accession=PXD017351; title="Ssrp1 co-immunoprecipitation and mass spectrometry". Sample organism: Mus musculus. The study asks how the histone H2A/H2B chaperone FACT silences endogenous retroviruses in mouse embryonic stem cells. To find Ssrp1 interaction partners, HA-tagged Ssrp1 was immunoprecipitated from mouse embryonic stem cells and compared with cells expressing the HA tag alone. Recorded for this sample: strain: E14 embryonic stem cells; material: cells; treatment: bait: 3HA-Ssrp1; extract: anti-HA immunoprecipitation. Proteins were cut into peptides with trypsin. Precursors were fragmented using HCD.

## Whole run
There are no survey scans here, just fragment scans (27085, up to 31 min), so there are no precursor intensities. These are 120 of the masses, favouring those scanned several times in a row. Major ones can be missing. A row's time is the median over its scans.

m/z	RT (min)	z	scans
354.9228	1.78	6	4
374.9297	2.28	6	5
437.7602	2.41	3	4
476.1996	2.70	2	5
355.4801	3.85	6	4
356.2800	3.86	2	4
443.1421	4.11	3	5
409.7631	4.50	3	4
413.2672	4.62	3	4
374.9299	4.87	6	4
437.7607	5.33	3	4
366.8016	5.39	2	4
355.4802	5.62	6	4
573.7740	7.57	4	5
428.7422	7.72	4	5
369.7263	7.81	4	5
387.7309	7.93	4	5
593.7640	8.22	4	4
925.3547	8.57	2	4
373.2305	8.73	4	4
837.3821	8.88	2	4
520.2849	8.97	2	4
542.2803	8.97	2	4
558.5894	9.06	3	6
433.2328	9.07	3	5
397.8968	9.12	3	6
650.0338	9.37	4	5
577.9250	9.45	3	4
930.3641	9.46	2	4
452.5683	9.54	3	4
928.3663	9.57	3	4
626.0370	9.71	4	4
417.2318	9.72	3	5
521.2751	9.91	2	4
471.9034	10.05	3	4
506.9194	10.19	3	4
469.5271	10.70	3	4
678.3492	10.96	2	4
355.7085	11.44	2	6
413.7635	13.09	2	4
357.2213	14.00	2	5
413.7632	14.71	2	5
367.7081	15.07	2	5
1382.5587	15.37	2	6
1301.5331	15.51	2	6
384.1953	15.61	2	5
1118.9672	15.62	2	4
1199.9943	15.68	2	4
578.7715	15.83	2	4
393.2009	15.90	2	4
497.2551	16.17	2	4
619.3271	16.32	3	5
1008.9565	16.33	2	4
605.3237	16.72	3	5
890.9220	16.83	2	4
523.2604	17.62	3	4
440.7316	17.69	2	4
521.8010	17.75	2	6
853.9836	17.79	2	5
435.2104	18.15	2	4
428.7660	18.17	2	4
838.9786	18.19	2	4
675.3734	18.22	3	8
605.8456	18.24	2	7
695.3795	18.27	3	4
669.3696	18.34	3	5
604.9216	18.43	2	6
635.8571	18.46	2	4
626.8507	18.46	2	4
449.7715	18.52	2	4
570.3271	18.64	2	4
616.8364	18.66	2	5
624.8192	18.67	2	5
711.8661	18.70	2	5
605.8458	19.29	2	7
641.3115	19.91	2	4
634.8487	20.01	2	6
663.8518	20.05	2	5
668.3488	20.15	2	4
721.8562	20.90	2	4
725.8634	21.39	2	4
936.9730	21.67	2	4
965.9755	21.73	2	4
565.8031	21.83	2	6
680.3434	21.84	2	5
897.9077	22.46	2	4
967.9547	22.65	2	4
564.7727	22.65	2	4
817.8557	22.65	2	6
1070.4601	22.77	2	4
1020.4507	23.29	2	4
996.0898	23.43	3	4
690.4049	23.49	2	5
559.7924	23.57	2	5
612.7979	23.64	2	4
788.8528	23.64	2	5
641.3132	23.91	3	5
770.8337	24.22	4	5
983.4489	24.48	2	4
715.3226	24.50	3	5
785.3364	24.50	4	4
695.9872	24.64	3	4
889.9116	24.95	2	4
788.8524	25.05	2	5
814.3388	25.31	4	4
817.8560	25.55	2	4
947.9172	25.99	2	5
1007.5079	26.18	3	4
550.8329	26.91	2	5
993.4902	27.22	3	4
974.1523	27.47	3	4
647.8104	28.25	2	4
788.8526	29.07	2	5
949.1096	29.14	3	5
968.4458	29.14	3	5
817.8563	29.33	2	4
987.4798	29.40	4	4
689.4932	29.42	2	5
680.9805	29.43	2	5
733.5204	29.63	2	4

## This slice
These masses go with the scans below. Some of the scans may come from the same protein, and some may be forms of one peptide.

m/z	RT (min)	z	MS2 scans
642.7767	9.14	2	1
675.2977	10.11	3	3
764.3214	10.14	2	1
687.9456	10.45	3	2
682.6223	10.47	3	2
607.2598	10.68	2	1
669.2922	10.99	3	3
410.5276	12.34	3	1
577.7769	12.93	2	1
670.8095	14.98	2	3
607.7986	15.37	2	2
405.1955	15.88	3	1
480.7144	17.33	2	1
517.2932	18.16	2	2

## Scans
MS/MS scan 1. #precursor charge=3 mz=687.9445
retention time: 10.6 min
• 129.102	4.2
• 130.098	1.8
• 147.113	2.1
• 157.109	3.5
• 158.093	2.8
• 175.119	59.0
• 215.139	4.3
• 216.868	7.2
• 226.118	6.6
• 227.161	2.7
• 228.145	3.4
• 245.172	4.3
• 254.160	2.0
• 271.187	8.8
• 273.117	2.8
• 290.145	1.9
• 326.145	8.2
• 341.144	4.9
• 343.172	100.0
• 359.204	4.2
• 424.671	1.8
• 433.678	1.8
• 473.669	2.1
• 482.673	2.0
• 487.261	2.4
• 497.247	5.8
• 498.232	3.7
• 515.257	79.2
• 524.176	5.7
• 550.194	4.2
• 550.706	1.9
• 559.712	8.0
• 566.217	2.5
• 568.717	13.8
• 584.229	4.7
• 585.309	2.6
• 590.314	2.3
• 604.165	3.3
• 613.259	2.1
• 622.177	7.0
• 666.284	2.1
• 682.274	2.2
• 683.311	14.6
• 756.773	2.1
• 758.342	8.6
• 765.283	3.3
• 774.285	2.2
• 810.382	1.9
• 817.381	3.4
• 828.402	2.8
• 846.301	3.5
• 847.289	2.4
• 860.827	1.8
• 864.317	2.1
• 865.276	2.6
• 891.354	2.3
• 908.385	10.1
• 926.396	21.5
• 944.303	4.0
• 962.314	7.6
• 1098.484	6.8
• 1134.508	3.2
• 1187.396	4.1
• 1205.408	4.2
Best match: RADPQDGADPQDGADPQDR and a calcium ion in place of two protons (+37.947 Da), position not fixed by the fragments 0.40; something unlisted 0.60
Peaks accounted for: y1 175.119 | y2 290.145 | y4 515.257 | y7 758.342 | y10 1098.484 | b2 228.145 | b3 343.172 | b6 683.311 | b9²⁺ 482.673 | b15²⁺ 774.285 | y1-H2O 157.109 | y1-NH3 158.093 | y2-NH3 273.117 | y4-H2O 497.247 | y4-NH3 498.232 | y5-NH3 613.259 | b3-NH3 326.145 | b6-NH3 666.284 | b9-H2O²⁺ 473.669 | b15-H2O²⁺ 765.283 | parent-NH3³⁺ 682.274 | internal PQ 226.118 | internal DPQ 341.144 | internal PQDGAD 584.229 | internal PQDGAD[Cation:Ca] 622.177

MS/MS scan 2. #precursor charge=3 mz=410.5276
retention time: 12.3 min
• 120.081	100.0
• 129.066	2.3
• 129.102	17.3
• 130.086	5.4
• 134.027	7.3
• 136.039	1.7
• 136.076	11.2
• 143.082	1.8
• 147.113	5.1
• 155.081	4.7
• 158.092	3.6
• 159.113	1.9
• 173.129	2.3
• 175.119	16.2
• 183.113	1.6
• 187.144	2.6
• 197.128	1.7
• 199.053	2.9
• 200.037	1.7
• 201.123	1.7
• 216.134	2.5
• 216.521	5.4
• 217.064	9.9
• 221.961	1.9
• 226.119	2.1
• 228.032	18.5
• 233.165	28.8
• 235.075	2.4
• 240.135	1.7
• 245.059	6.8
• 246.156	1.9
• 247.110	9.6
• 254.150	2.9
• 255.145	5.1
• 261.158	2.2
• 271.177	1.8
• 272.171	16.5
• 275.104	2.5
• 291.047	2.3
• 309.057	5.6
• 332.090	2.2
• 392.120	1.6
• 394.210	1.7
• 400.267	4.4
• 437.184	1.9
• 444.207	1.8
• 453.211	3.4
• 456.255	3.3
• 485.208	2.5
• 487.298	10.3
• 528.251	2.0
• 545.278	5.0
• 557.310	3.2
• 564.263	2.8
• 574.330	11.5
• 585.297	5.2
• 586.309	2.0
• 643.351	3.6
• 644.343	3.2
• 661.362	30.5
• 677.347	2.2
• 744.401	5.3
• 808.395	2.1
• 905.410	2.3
Best match: FIC[+58.0055]M[+15.9949]SSSKPR 0.90
Peaks accounted for: y1 175.119 | y2 272.171 | y3 400.267 | y4 487.298 | y5 574.330 | y6 661.362 | y7 808.395 | y8²⁺ 485.208 | b2 261.158 | y1-NH3 158.092 | y2-NH3 255.145 | y5-NH3 557.310 | y6-H2O 643.351 | y7-CH4SO 744.401 | y8-CH4SO 905.410 | y8-CH4SO²⁺ 453.211 | a2 233.165 | internal SK 216.134 | internal M[+15.9949]S-H2O 217.064 | internal M[+15.9949]S 235.075 | internal IC[+58.0055]-CO 247.110 | internal IC[+58.0055] 275.104 | internal C[+58.0055]M[+15.9949] 309.057 | F immonium 120.081

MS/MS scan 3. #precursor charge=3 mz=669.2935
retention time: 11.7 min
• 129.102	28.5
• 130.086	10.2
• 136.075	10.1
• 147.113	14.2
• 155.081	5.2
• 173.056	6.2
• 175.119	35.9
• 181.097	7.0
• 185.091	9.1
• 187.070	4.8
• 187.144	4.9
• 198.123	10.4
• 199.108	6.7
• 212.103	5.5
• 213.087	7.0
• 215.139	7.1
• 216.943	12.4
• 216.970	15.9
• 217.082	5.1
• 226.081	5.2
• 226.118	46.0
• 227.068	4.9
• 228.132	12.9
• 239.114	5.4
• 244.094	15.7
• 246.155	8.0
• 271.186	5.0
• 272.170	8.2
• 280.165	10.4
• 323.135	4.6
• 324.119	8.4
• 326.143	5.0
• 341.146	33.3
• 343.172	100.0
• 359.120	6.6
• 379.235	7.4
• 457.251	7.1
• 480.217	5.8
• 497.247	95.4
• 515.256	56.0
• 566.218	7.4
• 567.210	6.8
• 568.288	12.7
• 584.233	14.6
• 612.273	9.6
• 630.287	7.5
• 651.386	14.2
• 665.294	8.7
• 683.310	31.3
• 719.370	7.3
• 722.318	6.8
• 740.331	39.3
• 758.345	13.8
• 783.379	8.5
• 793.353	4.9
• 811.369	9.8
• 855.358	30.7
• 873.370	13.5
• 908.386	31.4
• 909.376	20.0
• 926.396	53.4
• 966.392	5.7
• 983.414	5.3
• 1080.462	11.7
Best match: unassigned

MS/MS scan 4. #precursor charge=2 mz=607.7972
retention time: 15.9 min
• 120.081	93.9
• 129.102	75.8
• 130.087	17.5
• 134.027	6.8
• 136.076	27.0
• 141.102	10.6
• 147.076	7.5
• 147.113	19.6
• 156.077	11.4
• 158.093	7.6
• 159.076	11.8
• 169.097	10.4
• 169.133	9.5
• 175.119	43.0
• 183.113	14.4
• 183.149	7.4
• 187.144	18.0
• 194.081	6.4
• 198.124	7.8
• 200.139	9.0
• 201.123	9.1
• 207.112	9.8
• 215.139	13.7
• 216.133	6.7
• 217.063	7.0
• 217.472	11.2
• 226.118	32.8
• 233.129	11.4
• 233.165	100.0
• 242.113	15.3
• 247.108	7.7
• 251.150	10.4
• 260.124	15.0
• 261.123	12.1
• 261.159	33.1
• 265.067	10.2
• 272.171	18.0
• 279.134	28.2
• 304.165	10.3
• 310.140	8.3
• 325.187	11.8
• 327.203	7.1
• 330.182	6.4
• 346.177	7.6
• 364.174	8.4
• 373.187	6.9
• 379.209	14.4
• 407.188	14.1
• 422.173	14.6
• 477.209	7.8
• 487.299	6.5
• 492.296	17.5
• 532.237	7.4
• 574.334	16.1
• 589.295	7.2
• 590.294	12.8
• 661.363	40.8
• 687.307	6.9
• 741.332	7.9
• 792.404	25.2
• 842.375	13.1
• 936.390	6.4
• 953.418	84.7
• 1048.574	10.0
Best match: FIC[+58.0055]MSSSKPR selected as M+1 0.85; something unlisted 0.15
Peaks accounted for: y1 175.119 | y2 272.171 | y4 487.299 | y5 574.334 | y6 661.363 | y7 792.404 | y8 953.418 | y8²⁺ 477.209 | b2 261.159 | b3 422.173 | y1-NH3 158.093 | y8-NH3 936.390 | a2 233.165 | internal SK-H2O 198.124 | internal SK 216.133 | F immonium 120.081

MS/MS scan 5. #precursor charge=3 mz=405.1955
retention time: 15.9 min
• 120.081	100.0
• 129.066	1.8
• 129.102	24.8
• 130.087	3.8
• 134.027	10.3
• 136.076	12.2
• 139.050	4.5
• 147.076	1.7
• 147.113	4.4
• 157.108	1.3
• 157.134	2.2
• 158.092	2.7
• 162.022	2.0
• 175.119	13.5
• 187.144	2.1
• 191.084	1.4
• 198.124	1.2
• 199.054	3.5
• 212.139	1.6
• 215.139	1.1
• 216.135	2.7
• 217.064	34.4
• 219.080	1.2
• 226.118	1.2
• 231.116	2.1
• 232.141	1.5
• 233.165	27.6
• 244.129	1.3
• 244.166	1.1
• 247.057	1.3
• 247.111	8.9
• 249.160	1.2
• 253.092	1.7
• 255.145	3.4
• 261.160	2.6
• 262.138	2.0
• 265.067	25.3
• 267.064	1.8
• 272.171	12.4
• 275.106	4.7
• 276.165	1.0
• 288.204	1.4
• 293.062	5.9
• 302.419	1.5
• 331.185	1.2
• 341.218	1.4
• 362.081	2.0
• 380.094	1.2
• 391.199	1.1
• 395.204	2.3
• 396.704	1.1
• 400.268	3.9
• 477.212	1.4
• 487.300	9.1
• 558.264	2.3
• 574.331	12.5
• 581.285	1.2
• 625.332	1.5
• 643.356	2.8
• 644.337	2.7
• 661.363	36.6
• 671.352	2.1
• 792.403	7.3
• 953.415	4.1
Relative to scan 2, this peptide measures about 16.00 Da lighter. Shared peaks include that scan's b2, y1, y2, y3, y4, y5 and y6. Moved by the same mass, divided by the ion's charge: that scan's y7 to 792.403, y8²⁺ to 477.212.
Best match: FIC[+58.0055]MSSSKPR 0.90
Peaks accounted for: y1 175.119 | y2 272.171 | y3 400.268 | y4 487.300 | y5 574.331 | y6 661.363 | y6²⁺ 331.185 | y7 792.403 | y7²⁺ 396.704 | y8 953.415 | y8²⁺ 477.212 | b2 261.160 | y1-H2O 157.108 | y1-NH3 158.092 | y2-NH3 255.145 | y6-H2O 643.356 | y6-NH3 644.337 | a2 233.165 | internal MS-CO 191.084 | internal SK-H2O 198.124 | internal SK 216.135 | internal MS 219.080 | internal IC[+58.0055]-CO 247.111 | internal C[+58.0055]M-CO 265.067 | internal IC[+58.0055] 275.106 | internal C[+58.0055]M 293.062 | internal C[+58.0055]MS-H2O 362.081 | internal C[+58.0055]MS 380.094 | F immonium 120.081

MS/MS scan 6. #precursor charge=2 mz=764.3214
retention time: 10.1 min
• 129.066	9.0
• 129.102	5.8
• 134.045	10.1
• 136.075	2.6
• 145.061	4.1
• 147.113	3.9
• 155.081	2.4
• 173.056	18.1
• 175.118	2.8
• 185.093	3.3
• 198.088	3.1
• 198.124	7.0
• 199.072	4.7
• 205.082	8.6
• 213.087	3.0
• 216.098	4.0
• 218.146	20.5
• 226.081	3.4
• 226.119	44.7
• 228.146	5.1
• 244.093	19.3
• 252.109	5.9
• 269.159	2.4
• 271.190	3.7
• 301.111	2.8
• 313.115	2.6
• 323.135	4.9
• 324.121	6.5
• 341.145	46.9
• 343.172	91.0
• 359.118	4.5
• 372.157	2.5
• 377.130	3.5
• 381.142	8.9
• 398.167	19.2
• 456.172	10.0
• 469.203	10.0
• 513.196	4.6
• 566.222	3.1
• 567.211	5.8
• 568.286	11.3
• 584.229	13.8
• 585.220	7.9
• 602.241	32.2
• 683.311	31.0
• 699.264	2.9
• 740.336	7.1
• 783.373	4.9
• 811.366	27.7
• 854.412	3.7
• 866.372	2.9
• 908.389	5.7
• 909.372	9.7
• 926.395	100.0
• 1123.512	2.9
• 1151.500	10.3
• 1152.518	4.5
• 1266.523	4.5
Best match: RADPQDGADPQDGAD 0.99
Peaks accounted for: y1 134.045 | y2 205.082 | y4 377.130 | y6 602.241 | b2 228.146 | b3 343.172 | b5 568.286 | b6 683.311 | b7 740.336 | b8 811.366 | b9 926.395 | b11 1151.500 | b12 1266.523 | y3-H2O 244.093 | y4-H2O 359.118 | y6-H2O 584.229 | y6-NH3 585.220 | y7-H2O 699.264 | b9-H2O 908.389 | b9-NH3 909.372 | a8 783.373 | a11 1123.512 | internal GA 129.066 | internal DG-CO 145.061 | internal DG 173.056 | internal DP-CO 185.093 | internal PQ-CO 198.124 | internal DP 213.087 | internal PQ 226.119 | internal QDG 301.111 | internal DPQ 341.145 | internal PQDG 398.167 | internal DPQD 456.172 | internal PQDGA 469.203

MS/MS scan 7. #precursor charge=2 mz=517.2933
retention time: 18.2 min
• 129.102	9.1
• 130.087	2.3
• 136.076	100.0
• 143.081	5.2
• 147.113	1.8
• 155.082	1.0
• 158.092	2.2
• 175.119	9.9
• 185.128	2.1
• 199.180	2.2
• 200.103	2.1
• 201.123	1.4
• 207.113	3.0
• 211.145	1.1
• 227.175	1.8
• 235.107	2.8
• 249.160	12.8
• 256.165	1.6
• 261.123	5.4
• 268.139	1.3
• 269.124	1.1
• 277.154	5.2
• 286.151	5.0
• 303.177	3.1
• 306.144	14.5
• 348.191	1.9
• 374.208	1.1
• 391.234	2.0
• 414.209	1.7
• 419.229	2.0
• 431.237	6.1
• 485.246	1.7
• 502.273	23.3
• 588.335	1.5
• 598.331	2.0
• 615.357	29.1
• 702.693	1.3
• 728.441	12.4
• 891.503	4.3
Best match: AAYLLAQQR 0.99
Peaks accounted for: y1 175.119 | y2 303.177 | y3 431.237 | y4 502.273 | y5 615.357 | y6 728.441 | y7 891.503 | b2 143.081 | b3 306.144 | b4 419.229 | y1-NH3 158.092 | y2-NH3 286.151 | y3-NH3 414.209 | y4-NH3 485.246 | y5-NH3 598.331 | a4 391.234 | internal LA 185.128 | internal LL-CO 199.180 | internal AQ 200.103 | internal AY-CO 207.113 | internal LL 227.175 | internal AY 235.107 | internal YL-CO 249.160 | internal YL 277.154 | internal AYL 348.191 | Y immonium 136.076

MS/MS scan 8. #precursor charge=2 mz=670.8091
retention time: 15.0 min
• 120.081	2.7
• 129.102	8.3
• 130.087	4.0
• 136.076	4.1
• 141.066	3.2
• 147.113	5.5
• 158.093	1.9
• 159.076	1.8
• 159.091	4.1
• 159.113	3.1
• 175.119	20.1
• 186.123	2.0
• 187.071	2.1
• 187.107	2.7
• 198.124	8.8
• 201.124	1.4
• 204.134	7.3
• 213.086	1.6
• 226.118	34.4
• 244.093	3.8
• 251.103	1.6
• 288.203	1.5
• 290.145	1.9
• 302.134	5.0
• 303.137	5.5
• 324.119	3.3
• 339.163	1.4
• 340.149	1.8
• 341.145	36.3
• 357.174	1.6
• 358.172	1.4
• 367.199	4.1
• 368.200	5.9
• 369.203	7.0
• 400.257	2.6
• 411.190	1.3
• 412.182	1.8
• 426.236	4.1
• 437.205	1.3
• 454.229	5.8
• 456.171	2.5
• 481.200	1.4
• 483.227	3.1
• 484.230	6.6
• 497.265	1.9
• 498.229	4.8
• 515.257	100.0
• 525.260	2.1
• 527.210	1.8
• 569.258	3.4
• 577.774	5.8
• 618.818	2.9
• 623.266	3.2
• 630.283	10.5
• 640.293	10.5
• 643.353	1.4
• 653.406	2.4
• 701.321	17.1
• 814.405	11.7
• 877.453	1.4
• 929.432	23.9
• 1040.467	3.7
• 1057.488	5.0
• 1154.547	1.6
Best match: ADPQDLADPQDR 0.99
Peaks accounted for: y1 175.119 | y2 290.145 | y4 515.257 | y5 630.283 | y6 701.321 | y7 814.405 | y8 929.432 | y9 1057.488 | y10 1154.547 | y10²⁺ 577.774 | b2 187.071 | b4 412.182 | b5 527.210 | b6 640.293 | y1-NH3 158.093 | y4-NH3 498.229 | y9-NH3 1040.467 | y10-NH3²⁺ 569.258 | b6-NH3 623.266 | a2 159.076 | internal PQ-CO 198.124 | internal DP 213.086 | internal PQ 226.118 | internal QD 244.093 | internal DPQ 341.145 | internal QDL 357.174 | internal PQDL 454.229 | internal DPQD 456.171

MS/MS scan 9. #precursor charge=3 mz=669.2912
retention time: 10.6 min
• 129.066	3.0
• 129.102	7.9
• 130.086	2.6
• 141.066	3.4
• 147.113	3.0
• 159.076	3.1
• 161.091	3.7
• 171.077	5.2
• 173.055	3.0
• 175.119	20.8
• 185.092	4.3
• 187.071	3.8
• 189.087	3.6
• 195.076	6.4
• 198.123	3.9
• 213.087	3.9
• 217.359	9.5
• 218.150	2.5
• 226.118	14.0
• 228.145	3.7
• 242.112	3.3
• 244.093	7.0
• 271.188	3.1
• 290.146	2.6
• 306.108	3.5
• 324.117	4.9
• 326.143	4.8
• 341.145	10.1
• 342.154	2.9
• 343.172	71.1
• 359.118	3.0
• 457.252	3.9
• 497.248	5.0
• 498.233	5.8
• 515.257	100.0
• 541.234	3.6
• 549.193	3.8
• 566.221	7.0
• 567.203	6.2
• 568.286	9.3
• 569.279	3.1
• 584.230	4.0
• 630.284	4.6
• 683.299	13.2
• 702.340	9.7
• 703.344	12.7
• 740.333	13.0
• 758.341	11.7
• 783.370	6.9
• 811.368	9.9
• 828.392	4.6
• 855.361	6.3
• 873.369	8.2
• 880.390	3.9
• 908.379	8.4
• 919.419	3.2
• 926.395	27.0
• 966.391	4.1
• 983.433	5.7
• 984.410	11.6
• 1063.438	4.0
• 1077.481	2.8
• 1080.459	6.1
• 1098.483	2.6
Best match: unassigned

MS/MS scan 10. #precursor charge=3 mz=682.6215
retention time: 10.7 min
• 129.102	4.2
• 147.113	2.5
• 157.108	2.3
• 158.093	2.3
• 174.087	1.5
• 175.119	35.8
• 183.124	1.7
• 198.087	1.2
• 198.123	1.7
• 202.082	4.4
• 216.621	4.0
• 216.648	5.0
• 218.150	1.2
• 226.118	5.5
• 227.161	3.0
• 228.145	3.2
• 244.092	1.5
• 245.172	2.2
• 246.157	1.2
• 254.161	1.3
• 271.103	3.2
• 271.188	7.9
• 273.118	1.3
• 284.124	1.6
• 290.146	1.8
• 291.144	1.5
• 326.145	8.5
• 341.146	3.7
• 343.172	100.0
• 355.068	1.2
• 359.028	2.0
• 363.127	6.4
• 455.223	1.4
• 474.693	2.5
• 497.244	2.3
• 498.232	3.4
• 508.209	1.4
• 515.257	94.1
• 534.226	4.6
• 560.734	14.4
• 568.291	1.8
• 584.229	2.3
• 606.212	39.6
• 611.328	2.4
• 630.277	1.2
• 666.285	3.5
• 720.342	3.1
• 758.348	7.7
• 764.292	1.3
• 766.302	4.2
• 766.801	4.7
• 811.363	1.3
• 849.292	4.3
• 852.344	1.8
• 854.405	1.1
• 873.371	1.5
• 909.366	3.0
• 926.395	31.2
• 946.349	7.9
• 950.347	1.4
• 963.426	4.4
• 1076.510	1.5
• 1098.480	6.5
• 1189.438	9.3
Compared with scan 6, the neutral mass is about 518.21 Da heavier. The peaks in common include that scan's b2, b3 and b8.
Best match: RADPQDGADPQDGADPQDR, carrying a sodium ion in place of a proton (+21.982 Da) at an undetermined site 0.90
Peaks accounted for: y1 175.119 | y2 290.146 | y4 515.257 | y5 630.277 | y7 758.348 | y8 873.371 | y10 1098.480 | y16²⁺ 852.344 | b2 228.145 | b3 343.172 | b8 811.363 | b9²⁺ 474.693 | b15²⁺ 766.302 | y1-H2O 157.108 | y1-NH3 158.093 | y2-NH3 273.118 | y4-H2O 497.244 | y4-NH3 498.232 | b3-NH3 326.145 | b6-NH3 666.285 | internal PQ-CO 198.123 | internal PQ 226.118 | internal QD 244.092 | internal ADP 284.124 | internal DPQ 341.146 | internal D[Cation:Na]PQ 363.127 | internal PQDGAD 584.229 | internal PQDGAD[Cation:Na] 606.212 | b15²⁺ isotope 766.801

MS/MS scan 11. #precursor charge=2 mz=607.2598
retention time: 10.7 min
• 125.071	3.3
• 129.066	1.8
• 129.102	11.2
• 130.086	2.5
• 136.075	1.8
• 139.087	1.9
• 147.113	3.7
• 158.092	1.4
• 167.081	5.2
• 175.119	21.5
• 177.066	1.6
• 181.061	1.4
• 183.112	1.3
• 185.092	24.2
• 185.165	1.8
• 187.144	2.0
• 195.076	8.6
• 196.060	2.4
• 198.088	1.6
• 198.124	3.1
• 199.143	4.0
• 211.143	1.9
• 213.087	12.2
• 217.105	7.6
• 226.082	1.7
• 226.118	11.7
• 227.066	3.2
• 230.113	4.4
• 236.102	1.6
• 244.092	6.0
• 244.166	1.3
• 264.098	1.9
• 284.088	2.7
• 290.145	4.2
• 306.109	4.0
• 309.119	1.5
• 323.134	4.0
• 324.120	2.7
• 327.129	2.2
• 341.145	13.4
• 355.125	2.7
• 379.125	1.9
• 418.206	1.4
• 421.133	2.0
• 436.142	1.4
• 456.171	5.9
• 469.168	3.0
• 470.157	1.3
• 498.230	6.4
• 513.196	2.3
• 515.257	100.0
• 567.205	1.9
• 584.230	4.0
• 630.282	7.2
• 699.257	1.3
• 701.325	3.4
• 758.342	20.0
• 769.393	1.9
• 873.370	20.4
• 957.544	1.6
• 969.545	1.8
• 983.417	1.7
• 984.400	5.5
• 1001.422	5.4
Against scan 10, this peptide measures about 832.34 Da lighter. The peaks in common include scan 10's y1, y2, y4, y5, y7 and y8.
Best match: DPQDGADPQDR 0.99
Peaks accounted for: y1 175.119 | y2 290.145 | y3 418.206 | y4 515.257 | y5 630.282 | y6 701.325 | y7 758.342 | y8 873.370 | y9 1001.422 | b2 213.087 | b3 341.145 | b4 456.171 | b5 513.196 | b6 584.230 | b7 699.257 | y1-NH3 158.092 | y4-NH3 498.230 | y9-H2O 983.417 | y9-NH3 984.400 | b2-H2O 195.076 | b3-H2O 323.134 | b3-NH3 324.120 | b6-NH3 567.205 | a2 185.092 | internal GA 129.066 | internal PQ-CO 198.124 | internal PQ 226.118 | internal QD 244.092

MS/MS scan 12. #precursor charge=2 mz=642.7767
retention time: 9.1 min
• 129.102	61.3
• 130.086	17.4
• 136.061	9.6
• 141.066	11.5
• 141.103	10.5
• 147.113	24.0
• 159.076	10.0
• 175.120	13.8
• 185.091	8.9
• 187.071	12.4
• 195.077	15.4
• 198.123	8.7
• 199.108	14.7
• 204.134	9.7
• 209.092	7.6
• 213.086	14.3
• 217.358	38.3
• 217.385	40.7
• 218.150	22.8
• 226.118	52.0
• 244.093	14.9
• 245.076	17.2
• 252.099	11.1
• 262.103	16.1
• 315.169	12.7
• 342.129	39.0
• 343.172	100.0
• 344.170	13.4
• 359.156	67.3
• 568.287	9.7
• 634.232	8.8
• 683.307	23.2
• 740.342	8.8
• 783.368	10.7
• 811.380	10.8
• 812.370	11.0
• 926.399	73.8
Relative to scan 6, the neutral mass is about 243.09 Da lighter. Recurring here: that scan's b3, b5, b6, b7, b8 and b9. Shifted by that mass: that scan's y6 to 359.156 (y3 here).
Best match: RADPQDGADPQD 0.99
Peaks accounted for: y2 262.103 | y3 359.156 | b3 343.172 | b5 568.287 | b6 683.307 | b7 740.342 | b8 811.380 | b9 926.399 | y2-H2O 244.093 | y2-NH3 245.076 | y3-NH3 342.129 | internal AD-CO 159.076 | internal DP-CO 185.091 | internal AD 187.071 | internal PQ-CO 198.123 | internal DP 213.086 | internal PQ 226.118

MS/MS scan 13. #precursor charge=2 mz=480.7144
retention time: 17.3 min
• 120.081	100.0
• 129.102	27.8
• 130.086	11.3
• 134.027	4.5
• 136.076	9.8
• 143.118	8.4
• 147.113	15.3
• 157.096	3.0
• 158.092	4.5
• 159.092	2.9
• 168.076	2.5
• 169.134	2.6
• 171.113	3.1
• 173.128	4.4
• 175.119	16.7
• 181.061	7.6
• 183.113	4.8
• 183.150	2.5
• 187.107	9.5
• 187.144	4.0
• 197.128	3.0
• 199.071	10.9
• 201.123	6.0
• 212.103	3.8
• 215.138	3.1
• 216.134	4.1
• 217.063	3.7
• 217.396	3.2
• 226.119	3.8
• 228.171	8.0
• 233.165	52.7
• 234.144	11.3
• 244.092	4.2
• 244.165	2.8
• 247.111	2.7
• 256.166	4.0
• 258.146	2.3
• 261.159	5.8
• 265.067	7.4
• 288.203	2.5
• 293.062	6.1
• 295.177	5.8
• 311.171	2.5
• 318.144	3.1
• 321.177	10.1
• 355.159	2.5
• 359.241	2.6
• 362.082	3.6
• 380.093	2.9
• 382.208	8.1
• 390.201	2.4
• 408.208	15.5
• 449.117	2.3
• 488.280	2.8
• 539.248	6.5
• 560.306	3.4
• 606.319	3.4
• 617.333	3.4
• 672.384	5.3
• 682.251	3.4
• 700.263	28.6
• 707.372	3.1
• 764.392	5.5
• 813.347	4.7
Against scan 5, this peptide measures about 253.15 Da lighter. Recurring here: scan 5's b2. Shifted by that mass: scan 5's y3 to 147.113 (y1 here), y4 to 234.144 (y2 here), y5 to 321.177 (y3 here), y6 to 408.208 (y4 here), y7 to 539.248 (y5 here).
Best match: FIC[+58.0055]MSSSK 0.90
Peaks accounted for: y1 147.113 | y2 234.144 | y3 321.177 | y4 408.208 | y5 539.248 | y6 700.263 | y7 813.347 | b2 261.159 | y1-H2O 129.102 | y1-NH3 130.086 | y2-H2O 216.134 | y4-H2O 390.201 | y6-H2O 682.251 | a2 233.165 | internal C[+58.0055]M-CO 265.067 | internal C[+58.0055]M 293.062 | internal C[+58.0055]MS-H2O 362.082 | internal C[+58.0055]MS 380.093 | F immonium 120.081

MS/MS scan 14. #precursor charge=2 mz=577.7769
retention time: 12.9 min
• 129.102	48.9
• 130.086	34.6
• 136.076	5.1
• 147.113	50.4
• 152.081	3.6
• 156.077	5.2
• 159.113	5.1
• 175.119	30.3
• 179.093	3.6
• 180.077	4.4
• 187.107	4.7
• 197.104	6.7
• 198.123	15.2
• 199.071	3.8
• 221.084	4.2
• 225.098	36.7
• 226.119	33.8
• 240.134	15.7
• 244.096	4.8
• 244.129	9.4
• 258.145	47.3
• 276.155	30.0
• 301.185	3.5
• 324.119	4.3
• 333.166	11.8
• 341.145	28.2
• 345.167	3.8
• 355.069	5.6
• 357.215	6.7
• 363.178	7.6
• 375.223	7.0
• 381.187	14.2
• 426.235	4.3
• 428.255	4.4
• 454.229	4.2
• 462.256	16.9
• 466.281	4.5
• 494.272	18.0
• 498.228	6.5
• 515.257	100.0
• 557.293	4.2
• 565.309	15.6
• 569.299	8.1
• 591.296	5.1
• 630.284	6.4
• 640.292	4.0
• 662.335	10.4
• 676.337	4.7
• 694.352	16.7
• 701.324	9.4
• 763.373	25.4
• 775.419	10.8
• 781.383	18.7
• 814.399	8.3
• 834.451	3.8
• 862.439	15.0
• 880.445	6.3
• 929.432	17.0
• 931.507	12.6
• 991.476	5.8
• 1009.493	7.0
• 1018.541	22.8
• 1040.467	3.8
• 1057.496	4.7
Relative to scan 8, this peptide measures about 186.06 Da lighter. Recurring here: that scan's y1, y4, y5, y6, y7, y8 and y9. Shifted by that mass: that scan's b4 to 226.119 (b2 here), b5 to 341.145 (b3 here), b6 to 454.229 (b4 here).
Best match: PQDLADPQDR 0.99
Peaks accounted for: y1 175.119 | y4 515.257 | y5 630.284 | y6 701.324 | y7 814.399 | y8 929.432 | y9 1057.496 | b2 226.119 | b3 341.145 | b4 454.229 | b6 640.292 | y4-NH3 498.228 | y9-NH3 1040.467 | b3-NH3 324.119 | a2 198.123 | a4 426.235

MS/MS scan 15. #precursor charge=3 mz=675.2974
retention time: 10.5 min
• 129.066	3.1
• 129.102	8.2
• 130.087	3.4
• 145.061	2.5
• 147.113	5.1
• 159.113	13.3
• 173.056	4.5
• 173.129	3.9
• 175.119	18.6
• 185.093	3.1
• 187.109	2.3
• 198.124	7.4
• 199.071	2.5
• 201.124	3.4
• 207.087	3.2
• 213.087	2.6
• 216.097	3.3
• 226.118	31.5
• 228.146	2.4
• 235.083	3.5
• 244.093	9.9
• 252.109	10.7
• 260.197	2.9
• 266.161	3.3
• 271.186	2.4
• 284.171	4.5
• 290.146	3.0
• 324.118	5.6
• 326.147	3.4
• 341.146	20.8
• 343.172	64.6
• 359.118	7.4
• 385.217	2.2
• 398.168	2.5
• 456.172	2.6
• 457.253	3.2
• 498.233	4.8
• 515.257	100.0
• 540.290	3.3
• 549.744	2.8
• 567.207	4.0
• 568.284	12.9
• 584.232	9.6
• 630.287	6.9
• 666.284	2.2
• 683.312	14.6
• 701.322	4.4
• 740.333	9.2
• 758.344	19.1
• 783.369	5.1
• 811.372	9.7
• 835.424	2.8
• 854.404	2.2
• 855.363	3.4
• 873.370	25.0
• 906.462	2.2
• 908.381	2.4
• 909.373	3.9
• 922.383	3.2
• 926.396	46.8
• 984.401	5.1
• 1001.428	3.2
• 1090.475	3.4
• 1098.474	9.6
Against scan 10, the neutral mass is about 21.97 Da lighter. Shared peaks include scan 10's b8, y1, y2, y4, y5, y7, y8 and y10.
Best match: RADPQDGADPQDGADPQDR 0.99
Peaks accounted for: y1 175.119 | y2 290.146 | y4 515.257 | y5 630.287 | y6 701.322 | y7 758.344 | y8 873.370 | y9 1001.428 | y10 1098.474 | y10²⁺ 549.744 | b2 228.146 | b3 343.172 | b5 568.284 | b6 683.312 | b7 740.333 | b8 811.372 | b9 926.396 | y4-NH3 498.233 | y8-H2O 855.363 | y9-NH3 984.401 | b3-NH3 326.147 | b6-NH3 666.284 | b9-H2O 908.381 | b9-NH3 909.373 | a5 540.290 | internal GA 129.066 | internal DG-CO 145.061 | internal DG 173.056 | internal DP-CO 185.093 | internal PQ-CO 198.124 | internal DP 213.087 | internal QD-CO 216.097 | internal PQ 226.118 | internal QD 244.093 | internal DPQ 341.146 | internal DGAD 359.118 | internal PQDG 398.168 | internal DPQD 456.172 | internal PQDGAD 584.232

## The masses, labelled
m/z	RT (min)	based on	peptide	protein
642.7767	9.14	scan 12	RADPQDGADPQD	Gcna
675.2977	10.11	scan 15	RADPQDGADPQDGADPQDR	Gcna
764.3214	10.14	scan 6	RADPQDGADPQDGAD	Gcna
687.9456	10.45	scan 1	RADPQDGADPQDGADPQDR and a calcium ion in place of two protons (+37.947 Da), position not fixed by the fragments (only a guess)	Gcna, if the peptide is right
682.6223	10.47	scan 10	RADPQDGADPQDGADPQDR, carrying a sodium ion in place of a proton (+21.982 Da) at an undetermined site	Gcna
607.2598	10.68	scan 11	DPQDGADPQDR	Gcna
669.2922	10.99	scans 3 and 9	not assigned	-
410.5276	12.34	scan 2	FIC[+58.0055]M[+15.9949]SSSKPR	Gcna
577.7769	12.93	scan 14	PQDLADPQDR	Gcna
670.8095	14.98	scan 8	ADPQDLADPQDR	Gcna
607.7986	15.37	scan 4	FIC[+58.0055]MSSSKPR selected as M+1	Gcna
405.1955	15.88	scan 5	FIC[+58.0055]MSSSKPR	Gcna
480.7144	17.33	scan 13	FIC[+58.0055]MSSSK	Gcna
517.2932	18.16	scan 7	AAYLLAQQR	Gcna

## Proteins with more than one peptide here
- Scans 2, 4, 5, 6, 7, 8, 10, 11, 12, 13, 14 and 15: 9 peptides of Germ cell nuclear acidic protein (Gcna, A0A1D9BZF0). These scans cover residues 386-394, 402-411 and 416-446 of its 507 residues. Scan 1 may belong here too.